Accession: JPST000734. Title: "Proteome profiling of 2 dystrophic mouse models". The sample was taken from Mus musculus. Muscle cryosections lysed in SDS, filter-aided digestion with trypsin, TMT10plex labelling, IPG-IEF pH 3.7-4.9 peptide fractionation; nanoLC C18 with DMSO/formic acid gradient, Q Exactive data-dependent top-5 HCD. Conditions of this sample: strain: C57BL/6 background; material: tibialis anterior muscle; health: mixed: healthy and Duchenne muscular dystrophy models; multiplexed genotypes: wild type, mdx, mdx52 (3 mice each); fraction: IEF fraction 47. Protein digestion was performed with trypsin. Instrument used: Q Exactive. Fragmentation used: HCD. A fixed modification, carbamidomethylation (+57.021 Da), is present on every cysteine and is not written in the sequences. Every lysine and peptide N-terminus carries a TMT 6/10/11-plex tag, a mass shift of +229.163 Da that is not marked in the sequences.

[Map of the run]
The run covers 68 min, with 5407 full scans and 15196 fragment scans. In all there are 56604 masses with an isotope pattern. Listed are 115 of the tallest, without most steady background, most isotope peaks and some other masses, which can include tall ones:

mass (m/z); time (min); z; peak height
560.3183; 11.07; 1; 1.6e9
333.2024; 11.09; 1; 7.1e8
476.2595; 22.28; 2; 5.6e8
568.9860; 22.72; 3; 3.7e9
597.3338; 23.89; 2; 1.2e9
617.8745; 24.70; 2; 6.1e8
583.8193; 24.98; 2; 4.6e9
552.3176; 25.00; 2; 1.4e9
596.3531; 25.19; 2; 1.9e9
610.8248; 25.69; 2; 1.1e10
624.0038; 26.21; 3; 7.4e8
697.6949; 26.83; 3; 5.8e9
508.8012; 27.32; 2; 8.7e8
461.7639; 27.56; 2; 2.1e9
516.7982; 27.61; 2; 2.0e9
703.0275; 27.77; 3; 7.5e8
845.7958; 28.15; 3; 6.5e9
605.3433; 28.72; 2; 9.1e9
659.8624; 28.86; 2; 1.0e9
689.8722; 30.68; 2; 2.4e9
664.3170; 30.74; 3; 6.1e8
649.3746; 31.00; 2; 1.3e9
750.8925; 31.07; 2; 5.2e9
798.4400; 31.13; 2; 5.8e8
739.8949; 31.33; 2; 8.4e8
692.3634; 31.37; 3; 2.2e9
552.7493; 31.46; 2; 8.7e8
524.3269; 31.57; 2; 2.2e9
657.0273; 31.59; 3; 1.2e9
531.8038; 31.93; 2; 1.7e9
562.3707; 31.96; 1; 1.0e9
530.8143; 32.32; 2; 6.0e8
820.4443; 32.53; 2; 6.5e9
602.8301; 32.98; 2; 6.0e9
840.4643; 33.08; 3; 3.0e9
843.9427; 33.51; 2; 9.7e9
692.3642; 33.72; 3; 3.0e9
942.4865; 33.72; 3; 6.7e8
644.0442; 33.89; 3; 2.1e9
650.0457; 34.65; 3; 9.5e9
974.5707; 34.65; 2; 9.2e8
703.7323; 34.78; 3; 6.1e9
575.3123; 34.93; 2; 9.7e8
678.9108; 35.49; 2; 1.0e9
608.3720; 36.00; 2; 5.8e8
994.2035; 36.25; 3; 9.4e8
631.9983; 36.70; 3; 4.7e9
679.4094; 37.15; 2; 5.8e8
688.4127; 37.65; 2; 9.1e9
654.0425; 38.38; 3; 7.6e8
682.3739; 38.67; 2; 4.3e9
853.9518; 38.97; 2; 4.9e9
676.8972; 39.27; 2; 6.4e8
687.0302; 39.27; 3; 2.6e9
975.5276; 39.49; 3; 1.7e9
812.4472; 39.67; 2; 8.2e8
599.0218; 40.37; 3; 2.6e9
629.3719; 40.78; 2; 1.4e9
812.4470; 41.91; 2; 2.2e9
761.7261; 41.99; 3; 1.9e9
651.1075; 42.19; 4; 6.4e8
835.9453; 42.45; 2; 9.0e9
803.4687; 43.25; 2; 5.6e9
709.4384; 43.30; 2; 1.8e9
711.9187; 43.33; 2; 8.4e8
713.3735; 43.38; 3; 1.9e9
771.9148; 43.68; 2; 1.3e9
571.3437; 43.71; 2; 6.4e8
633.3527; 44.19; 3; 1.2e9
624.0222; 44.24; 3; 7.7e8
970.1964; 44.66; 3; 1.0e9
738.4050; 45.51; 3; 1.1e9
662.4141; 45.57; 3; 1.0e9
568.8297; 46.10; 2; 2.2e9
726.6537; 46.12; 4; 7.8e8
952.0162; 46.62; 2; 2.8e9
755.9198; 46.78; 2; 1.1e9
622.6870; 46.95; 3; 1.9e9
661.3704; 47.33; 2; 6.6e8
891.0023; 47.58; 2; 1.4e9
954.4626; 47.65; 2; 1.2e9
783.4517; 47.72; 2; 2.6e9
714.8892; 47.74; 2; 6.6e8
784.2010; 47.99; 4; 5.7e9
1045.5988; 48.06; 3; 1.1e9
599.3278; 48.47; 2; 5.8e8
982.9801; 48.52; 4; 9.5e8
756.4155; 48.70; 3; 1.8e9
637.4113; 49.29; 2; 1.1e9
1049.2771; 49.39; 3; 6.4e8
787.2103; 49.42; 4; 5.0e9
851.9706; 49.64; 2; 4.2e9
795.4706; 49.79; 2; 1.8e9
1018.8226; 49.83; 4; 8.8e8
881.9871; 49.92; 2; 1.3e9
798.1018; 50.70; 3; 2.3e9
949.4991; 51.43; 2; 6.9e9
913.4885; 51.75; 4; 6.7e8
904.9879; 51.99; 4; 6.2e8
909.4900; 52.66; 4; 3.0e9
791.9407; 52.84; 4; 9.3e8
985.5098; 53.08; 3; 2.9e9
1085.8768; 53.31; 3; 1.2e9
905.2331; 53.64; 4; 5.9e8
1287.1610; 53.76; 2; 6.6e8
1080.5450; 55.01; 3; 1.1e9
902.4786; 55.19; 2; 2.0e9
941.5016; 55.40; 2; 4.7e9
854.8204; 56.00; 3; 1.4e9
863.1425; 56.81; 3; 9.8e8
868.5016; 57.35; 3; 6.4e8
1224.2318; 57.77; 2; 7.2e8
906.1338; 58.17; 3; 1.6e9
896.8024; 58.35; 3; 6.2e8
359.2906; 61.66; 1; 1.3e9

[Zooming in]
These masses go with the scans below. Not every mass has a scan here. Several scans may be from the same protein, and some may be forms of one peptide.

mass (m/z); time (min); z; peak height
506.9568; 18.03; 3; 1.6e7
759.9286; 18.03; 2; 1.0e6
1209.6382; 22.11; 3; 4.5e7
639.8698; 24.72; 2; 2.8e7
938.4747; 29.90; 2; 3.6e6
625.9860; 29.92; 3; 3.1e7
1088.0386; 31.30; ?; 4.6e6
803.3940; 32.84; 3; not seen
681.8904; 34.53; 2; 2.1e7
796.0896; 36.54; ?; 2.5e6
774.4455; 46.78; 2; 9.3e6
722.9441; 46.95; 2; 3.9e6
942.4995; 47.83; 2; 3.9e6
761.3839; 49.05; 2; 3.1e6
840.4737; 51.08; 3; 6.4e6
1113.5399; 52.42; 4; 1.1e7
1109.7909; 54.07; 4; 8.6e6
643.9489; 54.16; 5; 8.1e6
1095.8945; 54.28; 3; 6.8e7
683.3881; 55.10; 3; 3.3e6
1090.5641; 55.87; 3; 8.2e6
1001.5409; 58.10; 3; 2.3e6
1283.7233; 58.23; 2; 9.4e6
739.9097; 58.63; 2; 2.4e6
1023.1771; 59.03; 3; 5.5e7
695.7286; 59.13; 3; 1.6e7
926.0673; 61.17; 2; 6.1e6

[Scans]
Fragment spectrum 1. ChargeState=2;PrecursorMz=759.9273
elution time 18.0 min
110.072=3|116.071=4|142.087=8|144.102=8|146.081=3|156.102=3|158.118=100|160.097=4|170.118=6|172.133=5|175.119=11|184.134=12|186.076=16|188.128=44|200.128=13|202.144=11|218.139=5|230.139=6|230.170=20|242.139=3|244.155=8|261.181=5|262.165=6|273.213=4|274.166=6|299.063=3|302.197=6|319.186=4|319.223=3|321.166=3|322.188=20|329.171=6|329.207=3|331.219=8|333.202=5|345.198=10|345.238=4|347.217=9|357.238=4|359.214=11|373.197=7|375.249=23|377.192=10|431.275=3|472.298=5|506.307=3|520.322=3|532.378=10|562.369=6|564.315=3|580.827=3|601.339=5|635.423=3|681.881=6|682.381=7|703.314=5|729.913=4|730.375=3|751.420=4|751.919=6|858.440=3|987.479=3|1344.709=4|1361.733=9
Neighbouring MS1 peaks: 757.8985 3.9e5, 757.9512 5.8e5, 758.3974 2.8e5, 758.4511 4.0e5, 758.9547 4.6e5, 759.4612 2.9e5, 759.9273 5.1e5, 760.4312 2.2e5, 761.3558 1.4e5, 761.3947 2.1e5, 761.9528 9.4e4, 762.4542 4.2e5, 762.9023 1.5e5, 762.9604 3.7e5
Best candidate: ELEEQEKR
Match confidence: highly likely
Other candidates: none in contention
From: Ubiquitin carboxyl-terminal hydrolase 47 (Usp47, Q8BY87)
Marked peaks:
  175.119 y1
  230.170 cleaved tag
  331.219 a1
  359.214 b1
  472.298 b2
  532.378 y2
  580.827 y7^2
  601.339 b3
  730.375 b4
  751.420 precursor-NH3^2
  751.919 precursor-NH3^2+i
  858.440 b5
  987.479 b6

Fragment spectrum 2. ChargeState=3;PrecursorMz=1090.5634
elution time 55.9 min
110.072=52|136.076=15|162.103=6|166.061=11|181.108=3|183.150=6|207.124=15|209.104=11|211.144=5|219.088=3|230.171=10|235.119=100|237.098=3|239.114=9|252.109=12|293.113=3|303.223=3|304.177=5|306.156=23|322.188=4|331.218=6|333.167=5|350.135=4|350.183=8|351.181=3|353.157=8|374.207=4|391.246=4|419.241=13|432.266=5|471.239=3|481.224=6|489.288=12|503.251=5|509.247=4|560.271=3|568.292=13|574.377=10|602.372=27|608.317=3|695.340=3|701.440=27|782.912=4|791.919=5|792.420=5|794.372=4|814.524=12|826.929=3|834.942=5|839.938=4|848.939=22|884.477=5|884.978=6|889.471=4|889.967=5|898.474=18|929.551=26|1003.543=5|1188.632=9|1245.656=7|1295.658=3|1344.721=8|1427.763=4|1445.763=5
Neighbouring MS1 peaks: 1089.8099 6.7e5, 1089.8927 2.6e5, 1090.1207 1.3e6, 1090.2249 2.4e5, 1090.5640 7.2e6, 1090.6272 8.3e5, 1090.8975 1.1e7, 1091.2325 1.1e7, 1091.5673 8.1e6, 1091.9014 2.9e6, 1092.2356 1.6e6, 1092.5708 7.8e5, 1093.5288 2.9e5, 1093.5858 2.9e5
Best candidate: TTGIVLDSGDGVTHNVPIYEGYALPHAIM
Match confidence: almost certain
Other candidates: none in contention
From: Actin, alpha skeletal muscle (Acta1, P68134) (or a close relative)
Marked peaks:
  110.072 immonium H
  136.076 immonium Y
  181.108 int(HA-CO)
  183.150 int(PI-CO)
  207.124 int(PH-CO)
  209.104 int(HA)
  211.144 int(PI)
  230.171 cleaved tag
  235.119 int(PH)
  239.114 int(TH)
  252.109 int(HN)
  293.113 int(YE)
  303.223 a1
  306.156 int(PHA)
  322.188 int(HAI)
  331.218 b1
  350.135 int(YEG)
  353.157 int(THN)
  374.207 int(PIY)
  419.241 int(ALPH)
  432.266 b2
  471.239 y4
  489.288 b3
  503.251 int(PIYE)
  560.271 int(PIYEG)
  568.292 y5
  574.377 a4
  602.372 b4
  701.440 b5
  782.912 b14-H2O^2
  791.919 b14^2
  792.420 b14^2+i
  814.524 b6
  839.938 b15-H2O^2
  848.939 b15^2
  889.471 b16-H2O^2
  889.967 b16-NH3^2
  898.474 b16^2
  929.551 b7
  1003.543 b18^2
  1188.632 b10
  1245.656 b11
  1344.721 b12
  1427.763 b13-H2O
  1445.763 b13

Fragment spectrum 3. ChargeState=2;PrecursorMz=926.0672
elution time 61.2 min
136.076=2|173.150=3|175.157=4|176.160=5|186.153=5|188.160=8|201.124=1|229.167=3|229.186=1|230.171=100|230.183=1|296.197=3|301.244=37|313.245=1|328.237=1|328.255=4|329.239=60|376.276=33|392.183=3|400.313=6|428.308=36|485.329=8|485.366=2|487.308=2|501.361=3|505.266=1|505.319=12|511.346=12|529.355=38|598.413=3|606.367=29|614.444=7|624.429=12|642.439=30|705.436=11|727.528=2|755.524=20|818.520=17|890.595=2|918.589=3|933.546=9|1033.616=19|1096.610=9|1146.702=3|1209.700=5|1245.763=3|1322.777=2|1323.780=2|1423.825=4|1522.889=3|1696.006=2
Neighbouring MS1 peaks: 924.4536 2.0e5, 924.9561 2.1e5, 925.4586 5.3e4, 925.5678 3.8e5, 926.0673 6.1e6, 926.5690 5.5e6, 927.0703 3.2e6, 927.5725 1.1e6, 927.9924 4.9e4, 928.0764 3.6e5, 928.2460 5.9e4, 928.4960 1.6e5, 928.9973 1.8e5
Best candidate: VVTLLYDLVTEK
Match confidence: almost certain
Other candidates: none in contention
From: Nucleotide exchange factor SIL1 (Sil1, Q9EPK6)
Marked peaks:
  136.076 immonium Y
  201.124 int(VT)
  230.171 cleaved tag
  301.244 a1
  329.239 b1
  376.276 y1
  392.183 int(LYD)
  400.313 a2
  428.308 b2
  487.308 y2-H2O
  501.361 a3
  505.266 int(LLYD)
  505.319 y2
  511.346 b3-H2O
  529.355 b3
  606.367 y3
  614.444 a4
  624.429 b4-H2O
  642.439 b4
  705.436 y4
  727.528 a5
  755.524 b5
  818.520 y5
  890.595 a6
  918.589 b6
  933.546 y6
  1033.616 b7
  1096.610 y7
  1146.702 b8
  1209.700 y8
  1245.763 b9
  1322.777 y9
  1323.780 y9+i
  1423.825 y10
  1522.889 y11

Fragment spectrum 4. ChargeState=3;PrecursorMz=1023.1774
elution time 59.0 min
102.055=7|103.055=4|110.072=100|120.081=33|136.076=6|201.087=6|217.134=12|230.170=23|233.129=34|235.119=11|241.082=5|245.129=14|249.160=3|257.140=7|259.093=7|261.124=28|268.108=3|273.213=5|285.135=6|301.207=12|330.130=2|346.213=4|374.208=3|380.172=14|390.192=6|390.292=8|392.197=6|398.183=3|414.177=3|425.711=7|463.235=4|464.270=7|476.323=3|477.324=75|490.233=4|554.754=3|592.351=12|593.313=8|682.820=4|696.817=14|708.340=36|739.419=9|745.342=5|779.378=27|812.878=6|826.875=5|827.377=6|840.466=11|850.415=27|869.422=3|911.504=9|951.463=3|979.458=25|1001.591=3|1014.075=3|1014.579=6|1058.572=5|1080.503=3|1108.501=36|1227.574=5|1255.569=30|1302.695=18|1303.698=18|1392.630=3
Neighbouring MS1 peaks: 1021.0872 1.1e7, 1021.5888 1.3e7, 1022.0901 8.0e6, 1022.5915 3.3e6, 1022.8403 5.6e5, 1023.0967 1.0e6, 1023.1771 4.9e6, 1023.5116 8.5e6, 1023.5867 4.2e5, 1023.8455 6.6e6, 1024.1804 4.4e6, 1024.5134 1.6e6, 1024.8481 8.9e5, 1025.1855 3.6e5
Best candidate: unidentified

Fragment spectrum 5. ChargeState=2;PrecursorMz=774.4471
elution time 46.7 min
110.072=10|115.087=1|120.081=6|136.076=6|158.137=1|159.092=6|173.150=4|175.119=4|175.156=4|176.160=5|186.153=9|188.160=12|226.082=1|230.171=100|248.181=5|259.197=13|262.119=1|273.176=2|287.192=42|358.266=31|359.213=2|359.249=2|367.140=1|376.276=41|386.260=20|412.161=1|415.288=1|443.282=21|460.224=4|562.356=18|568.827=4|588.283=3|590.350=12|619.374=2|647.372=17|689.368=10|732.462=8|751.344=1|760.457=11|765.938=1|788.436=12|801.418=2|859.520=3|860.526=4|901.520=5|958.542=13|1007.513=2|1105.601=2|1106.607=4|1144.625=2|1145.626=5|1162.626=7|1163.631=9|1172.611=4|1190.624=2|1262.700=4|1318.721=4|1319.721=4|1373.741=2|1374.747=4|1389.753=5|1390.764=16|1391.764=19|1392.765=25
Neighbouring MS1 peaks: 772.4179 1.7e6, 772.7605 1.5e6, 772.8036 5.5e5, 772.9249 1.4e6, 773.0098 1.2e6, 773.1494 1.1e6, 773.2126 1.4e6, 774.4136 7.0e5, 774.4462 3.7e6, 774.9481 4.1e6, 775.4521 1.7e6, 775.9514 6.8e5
Best candidate: GVGFGLVD(-18.01)SEK
Match confidence: about even
Other candidates: GVGFGLVDS(-18.01)EK (less likely); GVGFGLVDSE(-18.01)K (less likely)
Localization is not certain.
From: Calsequestrin-1 (Casq1, O09165)
Marked peaks for the leading candidate:
  120.081 immonium F
  230.171 cleaved tag
  259.197 a1
  262.119 int(GFG)
  287.192 b1
  358.266 a2
  359.249 y1-NH3
  376.276 y1
  386.260 b2
  415.288 a3
  443.282 b3
  562.356 a4
  590.350 b4
  619.374 a5
  647.372 b5
  689.368 y4
  732.462 a6
  760.457 b6
  765.938 precursor-NH3^2
  788.436 y5
  859.520 b7
  901.520 y6
  958.542 y7
  1105.601 y8
  1144.625 y9-H2O
  1162.626 y9
  1163.631 y9+i
  1172.611 b10

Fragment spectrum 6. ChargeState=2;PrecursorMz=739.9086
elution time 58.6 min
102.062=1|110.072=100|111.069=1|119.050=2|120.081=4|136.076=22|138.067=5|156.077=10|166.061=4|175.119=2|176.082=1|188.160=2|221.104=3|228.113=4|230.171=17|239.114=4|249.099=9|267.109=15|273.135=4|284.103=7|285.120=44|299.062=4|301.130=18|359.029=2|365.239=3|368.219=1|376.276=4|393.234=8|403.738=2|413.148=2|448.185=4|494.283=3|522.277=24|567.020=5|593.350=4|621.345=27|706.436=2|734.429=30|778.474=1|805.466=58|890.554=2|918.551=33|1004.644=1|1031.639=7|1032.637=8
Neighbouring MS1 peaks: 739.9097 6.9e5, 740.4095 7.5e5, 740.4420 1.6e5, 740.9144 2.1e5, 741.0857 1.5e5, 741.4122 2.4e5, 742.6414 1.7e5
Best candidate: YEVLALLYHE
Match confidence: almost certain
Other candidates: none in contention
From: Calsequestrin-1 (Casq1, O09165)
Marked peaks:
  110.072 immonium H
  136.076 immonium Y
  230.171 cleaved tag
  267.109 y2-H2O
  273.135 int(YH-CO)
  285.120 y2
  301.130 int(YH)
  365.239 a1
  393.234 b1
  448.185 y3
  494.283 a2
  522.277 b2
  593.350 a3
  621.345 b3
  706.436 a4
  734.429 b4
  805.466 b5
  890.554 a6
  918.551 b6
  1031.639 b7
  1032.637 b7+i

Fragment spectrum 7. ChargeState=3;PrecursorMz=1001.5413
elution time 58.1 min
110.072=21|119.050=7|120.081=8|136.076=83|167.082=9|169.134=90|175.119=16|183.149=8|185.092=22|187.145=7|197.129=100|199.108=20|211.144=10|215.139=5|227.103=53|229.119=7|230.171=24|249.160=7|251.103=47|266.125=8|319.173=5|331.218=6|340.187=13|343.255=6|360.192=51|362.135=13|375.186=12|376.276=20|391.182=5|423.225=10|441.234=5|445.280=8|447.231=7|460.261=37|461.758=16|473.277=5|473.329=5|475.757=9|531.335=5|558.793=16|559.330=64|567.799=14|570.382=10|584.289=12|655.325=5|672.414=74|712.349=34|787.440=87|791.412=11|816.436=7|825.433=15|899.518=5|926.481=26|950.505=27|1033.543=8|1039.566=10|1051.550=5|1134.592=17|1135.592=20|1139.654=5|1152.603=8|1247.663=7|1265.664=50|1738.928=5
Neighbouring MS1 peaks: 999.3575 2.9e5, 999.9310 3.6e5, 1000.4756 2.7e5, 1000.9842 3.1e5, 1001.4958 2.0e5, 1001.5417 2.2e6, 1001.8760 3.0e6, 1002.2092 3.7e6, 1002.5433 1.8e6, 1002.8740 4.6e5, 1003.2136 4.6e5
Best candidate: TEVLN(+0.98)YTTIPVYLPEITIGAHQGSR
Match confidence: almost certain
Other candidates: none in contention
From: NADH dehydrogenase [ubiquinone] 1 alpha subcomplex subunit 10, mitochondrial (Ndufa10, Q99LC3)
Marked peaks:
  110.072 immonium H
  136.076 immonium Y
  169.134 int(PV-CO)
  175.119 y1
  183.149 int(IP-CO)
  187.145 int(TI-CO)
  197.129 int(PV)
  199.108 int(PE-CO)
  211.144 int(IP)
  215.139 int(TI)
  227.103 int(PE)
  229.119 int(EV)
  230.171 cleaved tag
  266.125 int(HQ)
  319.173 y3
  331.218 b1
  340.187 int(LPE)
  360.192 int(PVY)
  441.234 int(PEIT)
  447.231 y4
  460.261 b2
  473.277 int(IPVY)
  531.335 a3
  559.330 b3
  584.289 y5
  655.325 y6
  672.414 b4
  712.349 y7
  787.440 b5
  825.433 y8
  926.481 y9
  950.505 b6
  1033.543 b7-H2O
  1039.566 y10
  1051.550 b7
  1134.592 b8-H2O
  1135.592 b8-H2O+i
  1152.603 b8
  1247.663 b9-H2O

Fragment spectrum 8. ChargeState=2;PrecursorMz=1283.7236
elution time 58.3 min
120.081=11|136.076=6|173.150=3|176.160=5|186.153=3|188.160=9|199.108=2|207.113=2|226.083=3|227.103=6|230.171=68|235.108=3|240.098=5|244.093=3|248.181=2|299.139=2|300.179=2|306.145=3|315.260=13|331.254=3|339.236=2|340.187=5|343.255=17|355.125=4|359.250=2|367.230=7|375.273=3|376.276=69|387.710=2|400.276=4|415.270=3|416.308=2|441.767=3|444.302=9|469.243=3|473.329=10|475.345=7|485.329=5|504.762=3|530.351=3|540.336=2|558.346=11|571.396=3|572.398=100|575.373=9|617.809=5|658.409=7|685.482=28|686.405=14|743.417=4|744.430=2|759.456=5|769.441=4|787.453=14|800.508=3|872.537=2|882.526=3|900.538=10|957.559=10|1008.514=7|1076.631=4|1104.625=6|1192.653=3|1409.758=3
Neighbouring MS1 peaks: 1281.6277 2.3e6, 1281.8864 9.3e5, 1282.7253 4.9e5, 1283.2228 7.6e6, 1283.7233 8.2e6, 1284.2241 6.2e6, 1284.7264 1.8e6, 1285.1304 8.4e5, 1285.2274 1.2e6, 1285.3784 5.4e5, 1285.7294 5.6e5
Best candidate: LTNQTLGFSFAVEQDIPVK isolated at M+1
Match confidence: almost certain
Other candidates: none in contention
From: Pregnancy zone protein (Pzp, Q61838)
Marked peaks:
  120.081 immonium F
  207.113 int(FS-CO)
  230.171 cleaved tag
  235.108 int(FS)
  244.093 int(QD)
  306.145 int(SFA)
  315.260 a1
  343.255 b1
  359.250 y1-NH3
  376.276 y1
  416.308 a2
  444.302 b2
  475.345 y2
  530.351 a3
  540.336 b3-H2O
  558.346 b3
  572.398 y3
  658.409 a4
  685.482 y4
  686.405 b4
  759.456 a5
  769.441 b5-H2O
  787.453 b5
  800.508 y5
  872.537 a6
  882.526 b6-H2O
  900.538 b6
  957.559 b7
  1076.631 a8
  1104.625 b8
  1409.758 b11

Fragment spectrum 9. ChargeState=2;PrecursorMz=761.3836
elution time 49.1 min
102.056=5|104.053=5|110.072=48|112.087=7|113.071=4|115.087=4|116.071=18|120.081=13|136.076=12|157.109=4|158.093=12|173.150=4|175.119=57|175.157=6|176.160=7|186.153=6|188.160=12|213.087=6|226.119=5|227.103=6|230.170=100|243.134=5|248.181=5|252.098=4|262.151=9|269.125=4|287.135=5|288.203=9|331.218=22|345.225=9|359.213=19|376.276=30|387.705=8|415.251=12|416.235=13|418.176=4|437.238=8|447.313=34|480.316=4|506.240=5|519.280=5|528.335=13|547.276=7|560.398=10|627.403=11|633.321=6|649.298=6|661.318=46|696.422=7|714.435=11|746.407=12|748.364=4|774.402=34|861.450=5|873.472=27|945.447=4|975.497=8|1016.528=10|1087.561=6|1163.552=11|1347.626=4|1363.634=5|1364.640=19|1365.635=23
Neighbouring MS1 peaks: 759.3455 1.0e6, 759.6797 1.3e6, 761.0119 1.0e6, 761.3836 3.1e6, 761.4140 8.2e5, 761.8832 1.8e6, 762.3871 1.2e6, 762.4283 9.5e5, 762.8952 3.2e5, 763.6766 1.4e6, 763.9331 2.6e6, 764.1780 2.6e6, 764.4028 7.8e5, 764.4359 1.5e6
Best candidate: EGMNIVE(+14.02)AMER
Match confidence: highly likely
Other candidates: none in contention
From: Peptidyl-prolyl cis-trans isomerase A (Ppia, P17742)
Marked peaks:
  102.056 immonium E
  104.053 immonium M
  112.087 immonium R-NH3
  157.109 y1-H2O
  158.093 y1-NH3
  175.119 y1
  230.170 cleaved tag
  287.135 y2-NH3
  331.218 a1
  359.213 b1
  416.235 b2
  418.176 y3-NH3
  506.240 y4
  519.280 a3
  547.276 b3
  633.321 a4
  649.298 y5
  661.318 b4
  746.407 a5
  748.364 y6
  774.402 b5
  861.450 y7
  873.472 b6
  975.497 y8
  1016.528 b7
  1087.561 b8
  1163.552 y10

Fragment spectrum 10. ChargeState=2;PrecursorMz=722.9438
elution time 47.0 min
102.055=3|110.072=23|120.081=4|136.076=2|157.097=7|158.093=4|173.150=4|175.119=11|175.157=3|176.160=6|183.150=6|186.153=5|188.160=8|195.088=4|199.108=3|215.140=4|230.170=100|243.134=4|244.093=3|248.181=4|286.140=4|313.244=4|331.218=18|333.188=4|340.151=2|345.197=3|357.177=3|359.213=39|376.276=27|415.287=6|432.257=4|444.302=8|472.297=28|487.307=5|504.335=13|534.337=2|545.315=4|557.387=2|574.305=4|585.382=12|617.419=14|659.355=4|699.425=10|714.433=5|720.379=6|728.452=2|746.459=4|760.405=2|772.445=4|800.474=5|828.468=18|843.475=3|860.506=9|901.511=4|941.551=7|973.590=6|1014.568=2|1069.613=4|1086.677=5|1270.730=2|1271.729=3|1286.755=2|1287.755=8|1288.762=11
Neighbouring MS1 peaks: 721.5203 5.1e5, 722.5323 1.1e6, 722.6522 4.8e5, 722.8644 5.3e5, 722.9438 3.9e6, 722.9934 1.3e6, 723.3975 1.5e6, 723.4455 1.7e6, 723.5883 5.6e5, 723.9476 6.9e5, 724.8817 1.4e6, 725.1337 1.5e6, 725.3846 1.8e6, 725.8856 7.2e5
Best candidate: ELLNELQK
Match confidence: almost certain
Other candidates: none in contention
From: tRNA pseudouridine synthase Pus10 (Pus10, Q9D3U0)
Marked peaks:
  102.055 immonium E
  215.140 int(EL-CO)
  230.170 cleaved tag
  243.134 int(EL)
  244.093 int(NE)
  331.218 a1
  357.177 int(LNE)
  359.213 b1
  376.276 y1
  444.302 a2
  472.297 b2
  504.335 y2
  557.387 a3
  585.382 b3
  617.419 y3
  699.425 b4
  714.433 precursor-NH3^2
  728.452 y4-H2O
  746.459 y4
  800.474 a5
  828.468 b5
  843.475 y5-NH3
  860.506 y5
  941.551 b6
  973.590 y6
  1069.613 b7
  1086.677 y7

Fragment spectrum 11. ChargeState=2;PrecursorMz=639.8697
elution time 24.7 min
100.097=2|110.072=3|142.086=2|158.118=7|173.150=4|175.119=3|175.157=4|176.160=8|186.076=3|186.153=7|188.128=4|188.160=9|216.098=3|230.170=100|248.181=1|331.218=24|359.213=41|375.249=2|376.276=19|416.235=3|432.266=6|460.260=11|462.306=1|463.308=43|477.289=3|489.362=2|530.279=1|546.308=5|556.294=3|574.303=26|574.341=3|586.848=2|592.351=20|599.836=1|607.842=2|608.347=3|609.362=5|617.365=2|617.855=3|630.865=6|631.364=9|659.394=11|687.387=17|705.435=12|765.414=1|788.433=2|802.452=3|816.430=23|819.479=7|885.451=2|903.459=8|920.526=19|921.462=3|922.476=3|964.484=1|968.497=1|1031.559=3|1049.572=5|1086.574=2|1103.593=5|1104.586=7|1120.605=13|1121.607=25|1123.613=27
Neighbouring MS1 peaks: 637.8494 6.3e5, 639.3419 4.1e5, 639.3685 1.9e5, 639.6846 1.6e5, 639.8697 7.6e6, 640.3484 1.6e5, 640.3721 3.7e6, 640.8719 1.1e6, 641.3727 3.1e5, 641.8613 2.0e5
Best candidate: ETNLESK
Match confidence: almost certain
Other candidates: none in contention
From: Smoothelin-like protein 1 (Smtnl1, Q99LM3)
Marked peaks:
  216.098 int(TN)
  230.170 cleaved tag
  331.218 a1
  359.213 b1
  376.276 y1
  432.266 a2
  460.260 b2
  463.308 y2
  546.308 a3
  556.294 b3-H2O
  574.303 b3
  574.341 y3-H2O
  592.351 y3
  630.865 precursor-H2O^2
  631.364 precursor-H2O^2+i
  659.394 a4
  687.387 b4
  705.435 y4
  788.433 a5
  802.452 y5-NH3
  816.430 b5
  819.479 y5
  885.451 b6-H2O
  903.459 b6
  920.526 y6

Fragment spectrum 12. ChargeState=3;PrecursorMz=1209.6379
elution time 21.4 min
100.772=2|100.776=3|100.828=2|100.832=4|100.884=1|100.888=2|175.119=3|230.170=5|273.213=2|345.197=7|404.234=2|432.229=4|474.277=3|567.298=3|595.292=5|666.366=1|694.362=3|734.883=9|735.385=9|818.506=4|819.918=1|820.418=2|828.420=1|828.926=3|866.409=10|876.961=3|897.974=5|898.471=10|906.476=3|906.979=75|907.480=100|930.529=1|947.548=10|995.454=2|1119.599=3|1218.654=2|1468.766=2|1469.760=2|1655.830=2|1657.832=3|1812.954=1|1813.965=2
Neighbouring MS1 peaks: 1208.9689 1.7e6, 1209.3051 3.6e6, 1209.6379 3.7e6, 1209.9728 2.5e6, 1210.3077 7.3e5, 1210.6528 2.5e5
Best candidate: HQGVM(+15.99)VGIM(+15.99)VGMGQKDSYVGDEAQSKR
Match confidence: less likely
Other candidates: HQGVM(+15.99)VGIMVGM(+15.99)GQKDSYVGDEAQSKR (less likely); HQGVMVGIM(+15.99)VGM(+15.99)GQKDSYVGDEAQSKR (less likely)
Localization is not certain.
From: a variant or close relative of Actin, alpha skeletal muscle (Acta1, P68134), if the peptide is right
Marked peaks for the leading candidate:
  175.119 y1
  230.170 cleaved tag
  474.277 y6^2
  734.883 y11^2
  735.385 y11^2+i
  818.506 y5
  930.529 y6-NH3
  947.548 y6
  1119.599 y8
  1468.766 y11
  1469.760 y11+i

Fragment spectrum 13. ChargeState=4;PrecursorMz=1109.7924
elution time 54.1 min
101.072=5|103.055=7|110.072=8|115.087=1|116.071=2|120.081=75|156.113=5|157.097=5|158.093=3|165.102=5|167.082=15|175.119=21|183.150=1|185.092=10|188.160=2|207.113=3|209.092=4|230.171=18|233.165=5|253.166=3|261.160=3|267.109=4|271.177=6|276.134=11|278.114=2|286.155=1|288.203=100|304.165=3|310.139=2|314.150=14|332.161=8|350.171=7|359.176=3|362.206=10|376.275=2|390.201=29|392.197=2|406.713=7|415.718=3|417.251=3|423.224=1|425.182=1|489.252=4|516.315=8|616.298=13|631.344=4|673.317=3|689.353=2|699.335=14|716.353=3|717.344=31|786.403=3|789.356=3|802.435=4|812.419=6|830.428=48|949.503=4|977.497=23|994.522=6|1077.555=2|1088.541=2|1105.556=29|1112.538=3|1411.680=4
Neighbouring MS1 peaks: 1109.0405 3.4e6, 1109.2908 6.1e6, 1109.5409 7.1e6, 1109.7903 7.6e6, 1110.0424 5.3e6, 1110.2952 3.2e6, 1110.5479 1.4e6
Best candidate: CPETLFQPSFIGMESAGIHETTYNSIM(+15.99)KCDIDIR isolated at M+1
Match confidence: about even
Other candidates: CPETLFQPSFIGM(+15.99)ESAGIHETTYNSIMKCDIDIR isolated at M+1 (less likely); CPETLFQPSFIGM(+15.99)ESAGIHETTYN(+0.98)SIMKCDIDIR (less likely)
From: Actin, alpha skeletal muscle (Acta1, P68134) (or a close relative), if the peptide is right
Marked peaks for the leading candidate:
  101.072 immonium Q
  110.072 immonium H
  120.081 immonium F
  157.097 int(PS-CO)
  158.093 y1-NH3
  167.082 int(PS-H2O)
  175.119 y1
  185.092 int(PS)
  230.171 cleaved tag
  233.165 int(LF-CO)
  261.160 int(LF)
  267.109 int(HE)
  271.177 y2-NH3
  276.134 int(FQ)
  278.114 int(YN)
  288.203 y2
  314.150 int(PSF-H2O)
  332.161 int(PSF)
  362.206 a1
  390.201 b1
  516.315 y4
  616.298 b3
  631.344 y5
  689.353 a4
  699.335 b4-H2O
  717.344 b4
  802.435 a5
  812.419 b5-H2O
  830.428 b5
  949.503 a6
  977.497 b6
  1077.555 a7
  1105.556 b7
  1112.538 y16-NH3^2

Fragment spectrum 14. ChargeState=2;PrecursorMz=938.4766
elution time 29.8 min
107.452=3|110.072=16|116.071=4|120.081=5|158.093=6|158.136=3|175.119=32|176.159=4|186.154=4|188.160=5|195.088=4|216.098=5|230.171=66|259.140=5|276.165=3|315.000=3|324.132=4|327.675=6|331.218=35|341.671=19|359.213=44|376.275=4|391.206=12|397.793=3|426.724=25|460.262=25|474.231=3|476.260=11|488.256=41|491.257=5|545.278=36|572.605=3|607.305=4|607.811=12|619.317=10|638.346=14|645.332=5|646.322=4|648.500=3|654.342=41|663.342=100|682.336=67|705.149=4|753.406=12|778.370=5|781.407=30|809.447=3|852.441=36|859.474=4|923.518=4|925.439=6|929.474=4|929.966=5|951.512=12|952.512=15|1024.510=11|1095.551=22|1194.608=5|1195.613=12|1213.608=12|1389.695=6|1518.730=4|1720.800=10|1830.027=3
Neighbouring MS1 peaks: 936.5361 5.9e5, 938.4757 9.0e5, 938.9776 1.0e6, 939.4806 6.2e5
Best candidate: EEGHVAVFDATNTTR
Match confidence: almost certain
Other candidates: none in contention
From: 6-phosphofructo-2-kinase/fructose-2,6-bisphosphatase 1 (Pfkfb1, P70266)
Marked peaks:
  110.072 immonium H
  120.081 immonium F
  158.093 y1-NH3
  175.119 y1
  195.088 int(GH)
  216.098 int(TN)
  230.171 cleaved tag
  259.140 y2-NH3
  276.165 y2
  324.132 int(EGH)
  331.218 a1
  359.213 b1
  460.262 a2
  474.231 y4-NH3
  476.260 b7^2
  488.256 b2
  491.257 y4
  545.278 b3
  607.305 b9^2
  645.332 y6-H2O
  646.322 y6-NH3
  654.342 a4
  663.342 y6
  682.336 b4
  753.406 a5
  778.370 y7
  781.407 b5
  852.441 b6
  923.518 a7
  925.439 y8
  929.474 precursor-H2O^2
  929.966 precursor-NH3^2
  951.512 b7
  1024.510 y9
  1095.551 y10
  1194.608 y11
  1213.608 b9

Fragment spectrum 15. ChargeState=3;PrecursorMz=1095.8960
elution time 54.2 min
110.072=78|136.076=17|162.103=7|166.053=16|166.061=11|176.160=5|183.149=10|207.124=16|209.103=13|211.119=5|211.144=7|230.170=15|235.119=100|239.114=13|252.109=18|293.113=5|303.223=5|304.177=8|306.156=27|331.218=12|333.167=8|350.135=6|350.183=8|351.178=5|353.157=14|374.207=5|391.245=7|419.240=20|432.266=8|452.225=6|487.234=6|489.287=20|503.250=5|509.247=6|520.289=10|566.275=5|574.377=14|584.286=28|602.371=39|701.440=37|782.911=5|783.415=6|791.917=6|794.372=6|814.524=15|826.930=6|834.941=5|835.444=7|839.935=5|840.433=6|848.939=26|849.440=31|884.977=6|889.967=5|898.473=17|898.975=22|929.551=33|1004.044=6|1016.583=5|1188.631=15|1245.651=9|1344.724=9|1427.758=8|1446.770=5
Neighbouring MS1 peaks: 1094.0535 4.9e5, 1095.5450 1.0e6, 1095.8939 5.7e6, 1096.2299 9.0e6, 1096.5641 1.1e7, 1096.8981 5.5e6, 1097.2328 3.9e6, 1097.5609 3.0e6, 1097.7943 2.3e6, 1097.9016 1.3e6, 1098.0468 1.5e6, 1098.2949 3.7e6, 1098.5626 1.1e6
Compared with scan 2, this peptide measures about 16.00 Da heavier. Recurring here: scan 2's b6, b7, b10, b11, b12, b14^2, b15^2 and b16^2. Shifted by that mass: that scan's y4 to 487.234, y5 to 584.286.
Best candidate: TTGIVLDSGDGVTHNVPIYEGYALPHAIM(+15.99)
Match confidence: highly likely
Other candidates: TTGIVLDSGDGVTHNVPIYEGYALPH(+15.99)AIM (less likely)
Localization is not certain.
From: Actin, alpha skeletal muscle (Acta1, P68134) (or a close relative)
Marked peaks for the leading candidate:
  110.072 immonium H
  136.076 immonium Y
  166.053 y1
  183.149 int(PI-CO)
  207.124 int(PH-CO)
  209.103 int(HA)
  211.119 int(TH-CO)
  211.144 int(PI)
  230.170 cleaved tag
  235.119 int(PH)
  239.114 int(TH)
  252.109 int(HN)
  293.113 int(YE)
  303.223 a1
  306.156 int(PHA)
  331.218 b1
  350.135 int(YEG)
  351.178 int(HNV)
  353.157 int(THN)
  374.207 int(PIY)
  419.240 int(ALPH)
  432.266 b2
  452.225 int(VTHN)
  487.234 y4
  489.287 b3
  503.250 int(PIYE)
  520.289 y5-CH4SO
  574.377 a4
  584.286 y5
  602.371 b4
  701.440 b5
  782.911 b14-H2O^2
  783.415 b14-H2O^2+i
  791.917 b14^2
  814.524 b6
  839.935 b15-H2O^2
  840.433 b15-NH3^2
  848.939 b15^2
  849.440 b15^2+i
  889.967 b16-NH3^2
  898.473 b16^2
  898.975 b16^2+i
  929.551 b7
  1016.583 b8
  1188.631 b10
  1245.651 b11
  1344.724 b12
  1427.758 b13-H2O

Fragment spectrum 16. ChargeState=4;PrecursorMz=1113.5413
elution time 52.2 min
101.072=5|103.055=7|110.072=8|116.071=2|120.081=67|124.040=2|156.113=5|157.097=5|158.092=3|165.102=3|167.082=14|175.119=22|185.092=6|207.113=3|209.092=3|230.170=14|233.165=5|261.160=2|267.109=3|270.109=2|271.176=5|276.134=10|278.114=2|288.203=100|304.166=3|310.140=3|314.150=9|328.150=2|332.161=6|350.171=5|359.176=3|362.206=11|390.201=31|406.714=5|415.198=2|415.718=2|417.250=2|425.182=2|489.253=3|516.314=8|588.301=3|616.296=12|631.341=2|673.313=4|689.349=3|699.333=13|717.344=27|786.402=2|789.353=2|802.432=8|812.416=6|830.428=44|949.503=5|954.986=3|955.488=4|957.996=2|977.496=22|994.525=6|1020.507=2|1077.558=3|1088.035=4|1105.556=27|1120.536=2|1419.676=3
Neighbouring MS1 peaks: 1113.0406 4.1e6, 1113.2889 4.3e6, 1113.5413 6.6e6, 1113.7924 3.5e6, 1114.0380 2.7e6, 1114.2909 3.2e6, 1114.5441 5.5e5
Best candidate: CPETLFQPSFIGM(+15.99)ESAGIHETTYNSIM(+15.99)KCDIDIR
Match confidence: highly likely
Other candidates: none in contention
From: Actin, alpha skeletal muscle (Acta1, P68134) (or a close relative)
Marked peaks:
  101.072 immonium Q
  110.072 immonium H
  120.081 immonium F
  157.097 int(PS-CO)
  158.092 y1-NH3
  167.082 int(PS-H2O)
  175.119 y1
  185.092 int(PS)
  230.170 cleaved tag
  233.165 int(LF-CO)
  261.160 int(LF)
  267.109 int(HE)
  271.176 y2-NH3
  276.134 int(FQ)
  278.114 int(YN)
  288.203 y2
  310.140 int(PET-H2O)
  314.150 int(PSF-H2O)
  328.150 int(PET)
  332.161 int(PSF)
  362.206 a1
  390.201 b1
  516.314 y4
  588.301 a3
  616.296 b3
  631.341 y5
  689.349 a4
  699.333 b4-H2O
  717.344 b4
  802.432 a5
  812.416 b5-H2O
  830.428 b5
  949.503 a6
  977.496 b6
  1077.558 a7
  1105.556 b7
  1419.676 b10-NH3

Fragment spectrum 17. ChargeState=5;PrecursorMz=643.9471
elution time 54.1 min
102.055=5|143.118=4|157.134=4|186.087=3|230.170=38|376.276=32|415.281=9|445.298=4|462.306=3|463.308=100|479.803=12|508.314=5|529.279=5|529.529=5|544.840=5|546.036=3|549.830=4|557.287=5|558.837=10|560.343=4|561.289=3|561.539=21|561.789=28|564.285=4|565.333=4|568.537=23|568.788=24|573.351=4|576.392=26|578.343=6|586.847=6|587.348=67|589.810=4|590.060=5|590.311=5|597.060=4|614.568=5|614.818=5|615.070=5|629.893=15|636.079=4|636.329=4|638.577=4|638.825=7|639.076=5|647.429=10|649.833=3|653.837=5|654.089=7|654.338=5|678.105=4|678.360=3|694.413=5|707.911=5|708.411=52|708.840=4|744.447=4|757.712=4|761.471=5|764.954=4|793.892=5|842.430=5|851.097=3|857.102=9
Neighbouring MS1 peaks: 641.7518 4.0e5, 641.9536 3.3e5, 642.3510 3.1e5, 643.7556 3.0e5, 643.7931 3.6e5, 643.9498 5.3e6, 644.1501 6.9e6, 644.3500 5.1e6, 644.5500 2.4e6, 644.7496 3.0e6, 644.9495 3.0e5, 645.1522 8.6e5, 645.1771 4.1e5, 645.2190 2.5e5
Best candidate: IKEEGTGIELTGIGSCEIANALSK + a calcium ion in place of two protons (+37.947 Da) (site open)
Match confidence: highly likely
Other candidates: none in contention
From: Pregnancy zone protein (Pzp, Q61838)
Marked peaks:
  102.055 immonium E
  186.087 int(AN)
  230.170 cleaved tag
  376.276 y1
  415.281 b3^2
  445.298 y2-H2O
  463.308 y2
  479.803 b4^2
  508.314 b5^2
  549.830 b6-H2O^2
  558.837 b6^2
  576.392 y3
  578.343 b7-H2O^2
  587.348 b7^2
  647.429 y4
  708.411 b9^2
  708.840 y11^2
  744.447 y5-NH3
  761.471 y5
  764.954 b10^2
  793.892 y13^2

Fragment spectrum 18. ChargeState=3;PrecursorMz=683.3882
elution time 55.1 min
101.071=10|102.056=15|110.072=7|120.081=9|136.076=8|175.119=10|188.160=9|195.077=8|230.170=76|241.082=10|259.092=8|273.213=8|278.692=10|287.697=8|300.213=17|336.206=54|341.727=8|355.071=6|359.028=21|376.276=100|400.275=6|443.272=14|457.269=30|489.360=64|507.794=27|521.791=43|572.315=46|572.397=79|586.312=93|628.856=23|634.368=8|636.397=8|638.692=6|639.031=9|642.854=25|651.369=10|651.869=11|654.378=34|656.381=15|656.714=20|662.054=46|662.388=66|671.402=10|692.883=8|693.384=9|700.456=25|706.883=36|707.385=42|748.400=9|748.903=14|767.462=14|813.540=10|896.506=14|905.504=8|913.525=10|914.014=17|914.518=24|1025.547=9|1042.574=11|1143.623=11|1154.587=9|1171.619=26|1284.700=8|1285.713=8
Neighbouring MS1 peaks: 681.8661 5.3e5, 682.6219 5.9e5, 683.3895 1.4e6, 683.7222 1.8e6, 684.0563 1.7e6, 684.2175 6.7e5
Best candidate: GLRDLEEEIQM(+15.99)LK
Match confidence: almost certain
Other candidates: none in contention
From: ELKS/Rab6-interacting/CAST family member 1 (Erc1, Q99MI1)
Marked peaks:
  101.071 immonium Q
  102.056 immonium E
  230.170 cleaved tag
  241.082 int(EE-H2O)
  259.092 int(EE)
  278.692 b3^2
  336.206 b4^2
  376.276 y1
  400.275 b2
  457.269 b6^2
  489.360 y2
  521.791 b7^2
  572.397 y3-CH4SO
  586.312 b8^2
  636.397 y3
  642.854 b9^2
  654.378 b4-NH3
  662.054 precursor-CH4SO^3
  662.388 precursor-CH4SO^3+i
  671.402 b4
  700.456 y4-CH4SO
  706.883 b10^2
  707.385 b10^2+i
  767.462 b5-NH3
  813.540 y5-CH4SO
  896.506 b6-NH3
  913.525 b6
  1025.547 b7-NH3
  1042.574 b7
  1143.623 a8
  1154.587 b8-NH3
  1171.619 b8
  1284.700 b9
  1285.713 b9+i

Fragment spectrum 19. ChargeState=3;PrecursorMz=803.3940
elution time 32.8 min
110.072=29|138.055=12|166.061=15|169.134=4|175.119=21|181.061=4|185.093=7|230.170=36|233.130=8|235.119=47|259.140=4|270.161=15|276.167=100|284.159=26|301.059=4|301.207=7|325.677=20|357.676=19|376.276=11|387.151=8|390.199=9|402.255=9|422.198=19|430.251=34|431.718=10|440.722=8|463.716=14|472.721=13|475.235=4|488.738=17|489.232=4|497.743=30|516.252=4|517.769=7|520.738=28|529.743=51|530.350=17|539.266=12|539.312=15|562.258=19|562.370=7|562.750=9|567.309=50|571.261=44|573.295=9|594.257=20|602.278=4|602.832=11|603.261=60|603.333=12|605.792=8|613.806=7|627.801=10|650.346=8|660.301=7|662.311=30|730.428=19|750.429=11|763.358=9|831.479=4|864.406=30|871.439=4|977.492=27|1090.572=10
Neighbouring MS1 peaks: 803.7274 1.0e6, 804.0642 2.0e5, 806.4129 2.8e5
Best candidate: AEHM(+15.99)ETNM(+15.99)LILTTPSSDTR
Match confidence: almost certain
Other candidates: none in contention
From: Myosin phosphatase Rho-interacting protein (Mprip, P97434)
Marked peaks:
  110.072 immonium H
  175.119 y1
  185.093 int(PS)
  230.170 cleaved tag
  259.140 y2-NH3
  276.167 y2
  284.159 b3^2
  301.207 b1
  357.676 b4^2
  387.151 int(PSSD)
  402.255 a2
  422.198 b5^2
  430.251 b2
  463.716 b6-H2O^2
  472.721 b6^2
  520.738 b7-H2O^2
  529.743 b7^2
  539.312 a3
  567.309 b3
  594.257 b8-H2O^2
  603.261 b8^2
  650.346 b4-CH4SO
  662.311 y6
  763.358 y7
  864.406 y8
  977.492 y9
  1090.572 y10

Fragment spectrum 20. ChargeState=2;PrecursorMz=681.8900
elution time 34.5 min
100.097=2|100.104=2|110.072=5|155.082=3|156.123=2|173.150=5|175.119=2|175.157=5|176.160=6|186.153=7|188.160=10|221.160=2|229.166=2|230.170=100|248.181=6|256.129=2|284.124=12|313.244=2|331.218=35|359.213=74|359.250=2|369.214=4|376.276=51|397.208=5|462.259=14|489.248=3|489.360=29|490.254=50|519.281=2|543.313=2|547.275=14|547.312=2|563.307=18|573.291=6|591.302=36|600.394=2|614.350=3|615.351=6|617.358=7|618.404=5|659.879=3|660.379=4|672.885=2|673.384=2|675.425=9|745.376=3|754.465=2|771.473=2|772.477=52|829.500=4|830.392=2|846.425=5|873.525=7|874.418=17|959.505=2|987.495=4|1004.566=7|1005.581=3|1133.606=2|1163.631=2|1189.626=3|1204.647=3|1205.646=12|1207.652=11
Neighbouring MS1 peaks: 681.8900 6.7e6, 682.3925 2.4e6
Best candidate: EMTPGEIK
Match confidence: almost certain
Other candidates: none in contention
From: Phosphorylase b kinase regulatory subunit alpha, skeletal muscle isoform (Phka1, P18826)
Marked peaks:
  155.082 int(PG)
  230.170 cleaved tag
  256.129 int(TPG)
  284.124 int(PGE)
  331.218 a1
  359.213 b1
  359.250 y1-NH3
  376.276 y1
  397.208 int(PGEI)
  462.259 a2
  489.360 y2
  490.254 b2
  563.307 a3
  573.291 b3-H2O
  591.302 b3
  600.394 y3-H2O
  618.404 y3
  672.885 precursor-H2O^2
  673.384 precursor-H2O^2+i
  675.425 y4
  745.376 b5
  754.465 y5-H2O
  772.477 y5
  846.425 a6
  873.525 y6
  874.418 b6
  959.505 a7
  987.495 b7
  1004.566 y7

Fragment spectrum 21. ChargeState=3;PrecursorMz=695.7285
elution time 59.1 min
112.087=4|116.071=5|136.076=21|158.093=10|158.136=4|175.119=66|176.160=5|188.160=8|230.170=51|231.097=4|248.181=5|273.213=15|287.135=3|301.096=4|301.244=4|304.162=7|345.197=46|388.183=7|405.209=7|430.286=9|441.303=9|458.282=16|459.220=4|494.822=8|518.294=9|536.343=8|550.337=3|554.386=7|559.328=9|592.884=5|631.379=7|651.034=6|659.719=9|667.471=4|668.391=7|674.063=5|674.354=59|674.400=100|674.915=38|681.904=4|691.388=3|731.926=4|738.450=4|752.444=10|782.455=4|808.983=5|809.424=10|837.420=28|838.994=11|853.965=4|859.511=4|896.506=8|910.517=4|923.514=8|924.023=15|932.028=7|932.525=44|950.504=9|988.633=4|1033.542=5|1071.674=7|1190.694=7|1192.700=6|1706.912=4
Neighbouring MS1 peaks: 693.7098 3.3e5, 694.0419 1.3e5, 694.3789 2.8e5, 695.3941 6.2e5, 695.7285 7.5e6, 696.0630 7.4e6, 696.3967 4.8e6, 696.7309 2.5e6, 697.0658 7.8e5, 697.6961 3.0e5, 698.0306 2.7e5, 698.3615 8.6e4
Best candidate: DLTDYLM(+15.99)KILTER
Match confidence: almost certain
Other candidates: none in contention
From: Actin, alpha skeletal muscle (Acta1, P68134) (or a close relative)
Marked peaks:
  112.087 immonium R-NH3
  136.076 immonium Y
  158.093 y1-NH3
  175.119 y1
  230.170 cleaved tag
  287.135 y2-NH3
  304.162 y2
  345.197 b1
  388.183 y3-NH3
  405.209 y3
  430.286 a2
  458.282 b2
  494.822 y6^2
  518.294 y4
  559.328 b3
  631.379 y5
  674.354 b4
  674.400 precursor-CH4SO^3
  809.424 a5
  837.420 b5
  950.504 b6
  988.633 y6
  1033.542 b7-CH4SO
  1071.674 y7-CH4SO

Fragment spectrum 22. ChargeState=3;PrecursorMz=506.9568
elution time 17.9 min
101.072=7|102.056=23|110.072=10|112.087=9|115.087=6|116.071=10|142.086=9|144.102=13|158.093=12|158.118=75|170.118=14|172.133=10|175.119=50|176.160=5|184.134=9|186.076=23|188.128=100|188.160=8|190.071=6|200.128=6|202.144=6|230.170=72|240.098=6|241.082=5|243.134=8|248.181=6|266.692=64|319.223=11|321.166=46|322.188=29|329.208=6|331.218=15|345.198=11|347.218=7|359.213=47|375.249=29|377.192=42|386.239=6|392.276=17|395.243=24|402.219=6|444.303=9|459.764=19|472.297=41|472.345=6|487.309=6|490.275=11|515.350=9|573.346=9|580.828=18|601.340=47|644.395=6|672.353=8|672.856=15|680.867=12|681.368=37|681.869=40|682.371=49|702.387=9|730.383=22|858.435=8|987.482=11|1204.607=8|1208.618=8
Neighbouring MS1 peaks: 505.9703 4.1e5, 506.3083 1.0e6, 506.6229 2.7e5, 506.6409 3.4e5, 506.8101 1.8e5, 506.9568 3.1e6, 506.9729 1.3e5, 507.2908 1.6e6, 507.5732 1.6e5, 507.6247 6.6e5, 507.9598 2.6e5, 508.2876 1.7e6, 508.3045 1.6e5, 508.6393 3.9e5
Same neutral mass as scan 1, at another charge and at about the same time. Shared peaks include scan 1's b1, b2, b3, b4, b5, b6, y1 and y7^2.
Best candidate: ELEEQEKR
Match confidence: almost certain
Other candidates: none in contention
From: Ubiquitin carboxyl-terminal hydrolase 47 (Usp47, Q8BY87)
Marked peaks:
  101.072 immonium Q
  102.056 immonium E
  112.087 immonium R-NH3
  158.093 y1-NH3
  175.119 y1
  230.170 cleaved tag
  266.692 y2^2
  359.213 b1
  386.239 y4-H2O^2
  395.243 y4^2
  444.303 a2
  459.764 y5^2
  472.297 b2
  515.350 y2-NH3
  573.346 a3
  580.828 y7^2
  601.340 b3
  644.395 y3-NH3
  702.387 a4
  730.383 b4
  858.435 b5
  987.482 b6

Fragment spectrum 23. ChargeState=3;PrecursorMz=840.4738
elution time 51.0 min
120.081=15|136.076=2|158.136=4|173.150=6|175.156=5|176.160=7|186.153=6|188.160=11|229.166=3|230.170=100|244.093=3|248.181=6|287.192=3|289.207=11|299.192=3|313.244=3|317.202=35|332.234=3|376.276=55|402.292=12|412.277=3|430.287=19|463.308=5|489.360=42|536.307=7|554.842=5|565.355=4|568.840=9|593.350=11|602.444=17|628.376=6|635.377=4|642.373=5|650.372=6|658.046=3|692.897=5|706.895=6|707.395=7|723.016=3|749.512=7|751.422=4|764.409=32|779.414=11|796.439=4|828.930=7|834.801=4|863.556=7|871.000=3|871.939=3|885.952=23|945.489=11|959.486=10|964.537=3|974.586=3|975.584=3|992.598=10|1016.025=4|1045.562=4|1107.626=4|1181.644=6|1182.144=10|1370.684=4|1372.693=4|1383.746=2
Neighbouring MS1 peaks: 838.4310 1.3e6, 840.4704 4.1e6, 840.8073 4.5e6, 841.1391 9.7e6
Best candidate: SIYGEKFEDENFILK
Match confidence: almost certain
Other candidates: none in contention
From: Peptidyl-prolyl cis-trans isomerase A (Ppia, P17742)
Marked peaks:
  120.081 immonium F
  136.076 immonium Y
  230.170 cleaved tag
  244.093 int(EN)
  289.207 a1
  317.202 b1
  376.276 y1
  402.292 a2
  412.277 b2-H2O
  430.287 b2
  489.360 y2
  565.355 a3
  568.840 b6^2
  593.350 b3
  602.444 y3
  642.373 b7^2
  650.372 b4
  706.895 b8^2
  707.395 int(YGEK)
  749.512 y4
  751.422 a5
  764.409 b9^2
  779.414 b5
  828.930 b10^2
  834.801 precursor-NH3^3
  863.556 y5
  871.000 y10^2
  885.952 b11^2
  959.486 b12^2
  974.586 y6-H2O
  975.584 y6-H2O+i
  992.598 y6
  1016.025 b13^2
  1045.562 y13^2
  1107.626 y7
  1383.746 y9

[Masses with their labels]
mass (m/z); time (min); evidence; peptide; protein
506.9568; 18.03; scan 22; ELEEQEKR; Usp47
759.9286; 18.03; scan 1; ELEEQEKR; Usp47
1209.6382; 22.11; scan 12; HQGVM(+15.99)VGIM(+15.99)VGMGQKDSYVGDEAQSKR (only a guess); a variant or close relative of Acta1, if the peptide is right
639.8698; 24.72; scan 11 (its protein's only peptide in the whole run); ETNLESK; Smtnl1 (rests on one peptide)
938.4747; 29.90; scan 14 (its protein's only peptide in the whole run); EEGHVAVFDATNTTR; Pfkfb1 (rests on one peptide)
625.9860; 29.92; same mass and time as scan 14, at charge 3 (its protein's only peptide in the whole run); EEGHVAVFDATNTTR; Pfkfb1 (rests on one peptide)
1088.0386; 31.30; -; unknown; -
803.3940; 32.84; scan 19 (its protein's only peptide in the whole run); AEHM(+15.99)ETNM(+15.99)LILTTPSSDTR; Mprip (rests on one peptide)
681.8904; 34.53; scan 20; EMTPGEIK; Phka1
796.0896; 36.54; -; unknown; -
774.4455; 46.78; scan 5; GVGFGLVD(-18.01)SEK (site uncertain); Casq1
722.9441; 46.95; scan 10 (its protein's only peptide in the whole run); ELLNELQK; Pus10 (rests on one peptide)
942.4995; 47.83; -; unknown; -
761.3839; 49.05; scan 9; EGMNIVE(+14.02)AMER; Ppia
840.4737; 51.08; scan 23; SIYGEKFEDENFILK; Ppia
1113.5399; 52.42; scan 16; CPETLFQPSFIGM(+15.99)ESAGIHETTYNSIM(+15.99)KCDIDIR; Acta1 (or a close relative)
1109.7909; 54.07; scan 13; CPETLFQPSFIGMESAGIHETTYNSIM(+15.99)KCDIDIR isolated at M+1 (only a guess); Acta1 (or a close relative), if the peptide is right
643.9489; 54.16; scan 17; IKEEGTGIELTGIGSCEIANALSK + a calcium ion in place of two protons (+37.947 Da) (site open); Pzp
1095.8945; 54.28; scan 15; TTGIVLDSGDGVTHNVPIYEGYALPHAIM(+15.99) (site uncertain); Acta1 (or a close relative)
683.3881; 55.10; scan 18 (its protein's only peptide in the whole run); GLRDLEEEIQM(+15.99)LK; Erc1 (rests on one peptide)
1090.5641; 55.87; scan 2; TTGIVLDSGDGVTHNVPIYEGYALPHAIM; Acta1 (or a close relative)
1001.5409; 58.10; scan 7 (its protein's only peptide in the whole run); TEVLN(+0.98)YTTIPVYLPEITIGAHQGSR; Ndufa10 (rests on one peptide)
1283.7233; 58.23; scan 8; LTNQTLGFSFAVEQDIPVK isolated at M+1; Pzp
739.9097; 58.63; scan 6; YEVLALLYHE; Casq1
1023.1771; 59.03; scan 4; unknown; -
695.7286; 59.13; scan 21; DLTDYLM(+15.99)KILTER; Acta1 (or a close relative)
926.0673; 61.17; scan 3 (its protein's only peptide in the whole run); VVTLLYDLVTEK; Sil1 (rests on one peptide)

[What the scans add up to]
- Scans 2, 15, 16 and 21: 3 peptides of Actin, alpha skeletal muscle (Acta1, P68134). These scans cover residues 150-178, 186-198 and 259-292 of its 377 residues. Each could also come from a close relative. Scans 12 and 13 may belong here too.
- Scans 5 and 6: 2 peptides of Calsequestrin-1 (Casq1, O09165). These scans cover residues 64-73 and 103-113 of its 405 residues.
- Scans 8 and 17: 2 peptides of Pregnancy zone protein (Pzp, Q61838). These scans cover residues 325-348 and 1441-1459 of its 1495 residues.
- Scans 9 and 23: 2 peptides of Peptidyl-prolyl cis-trans isomerase A (Ppia, P17742). These scans cover residues 77-91 and 134-144 of its 164 residues.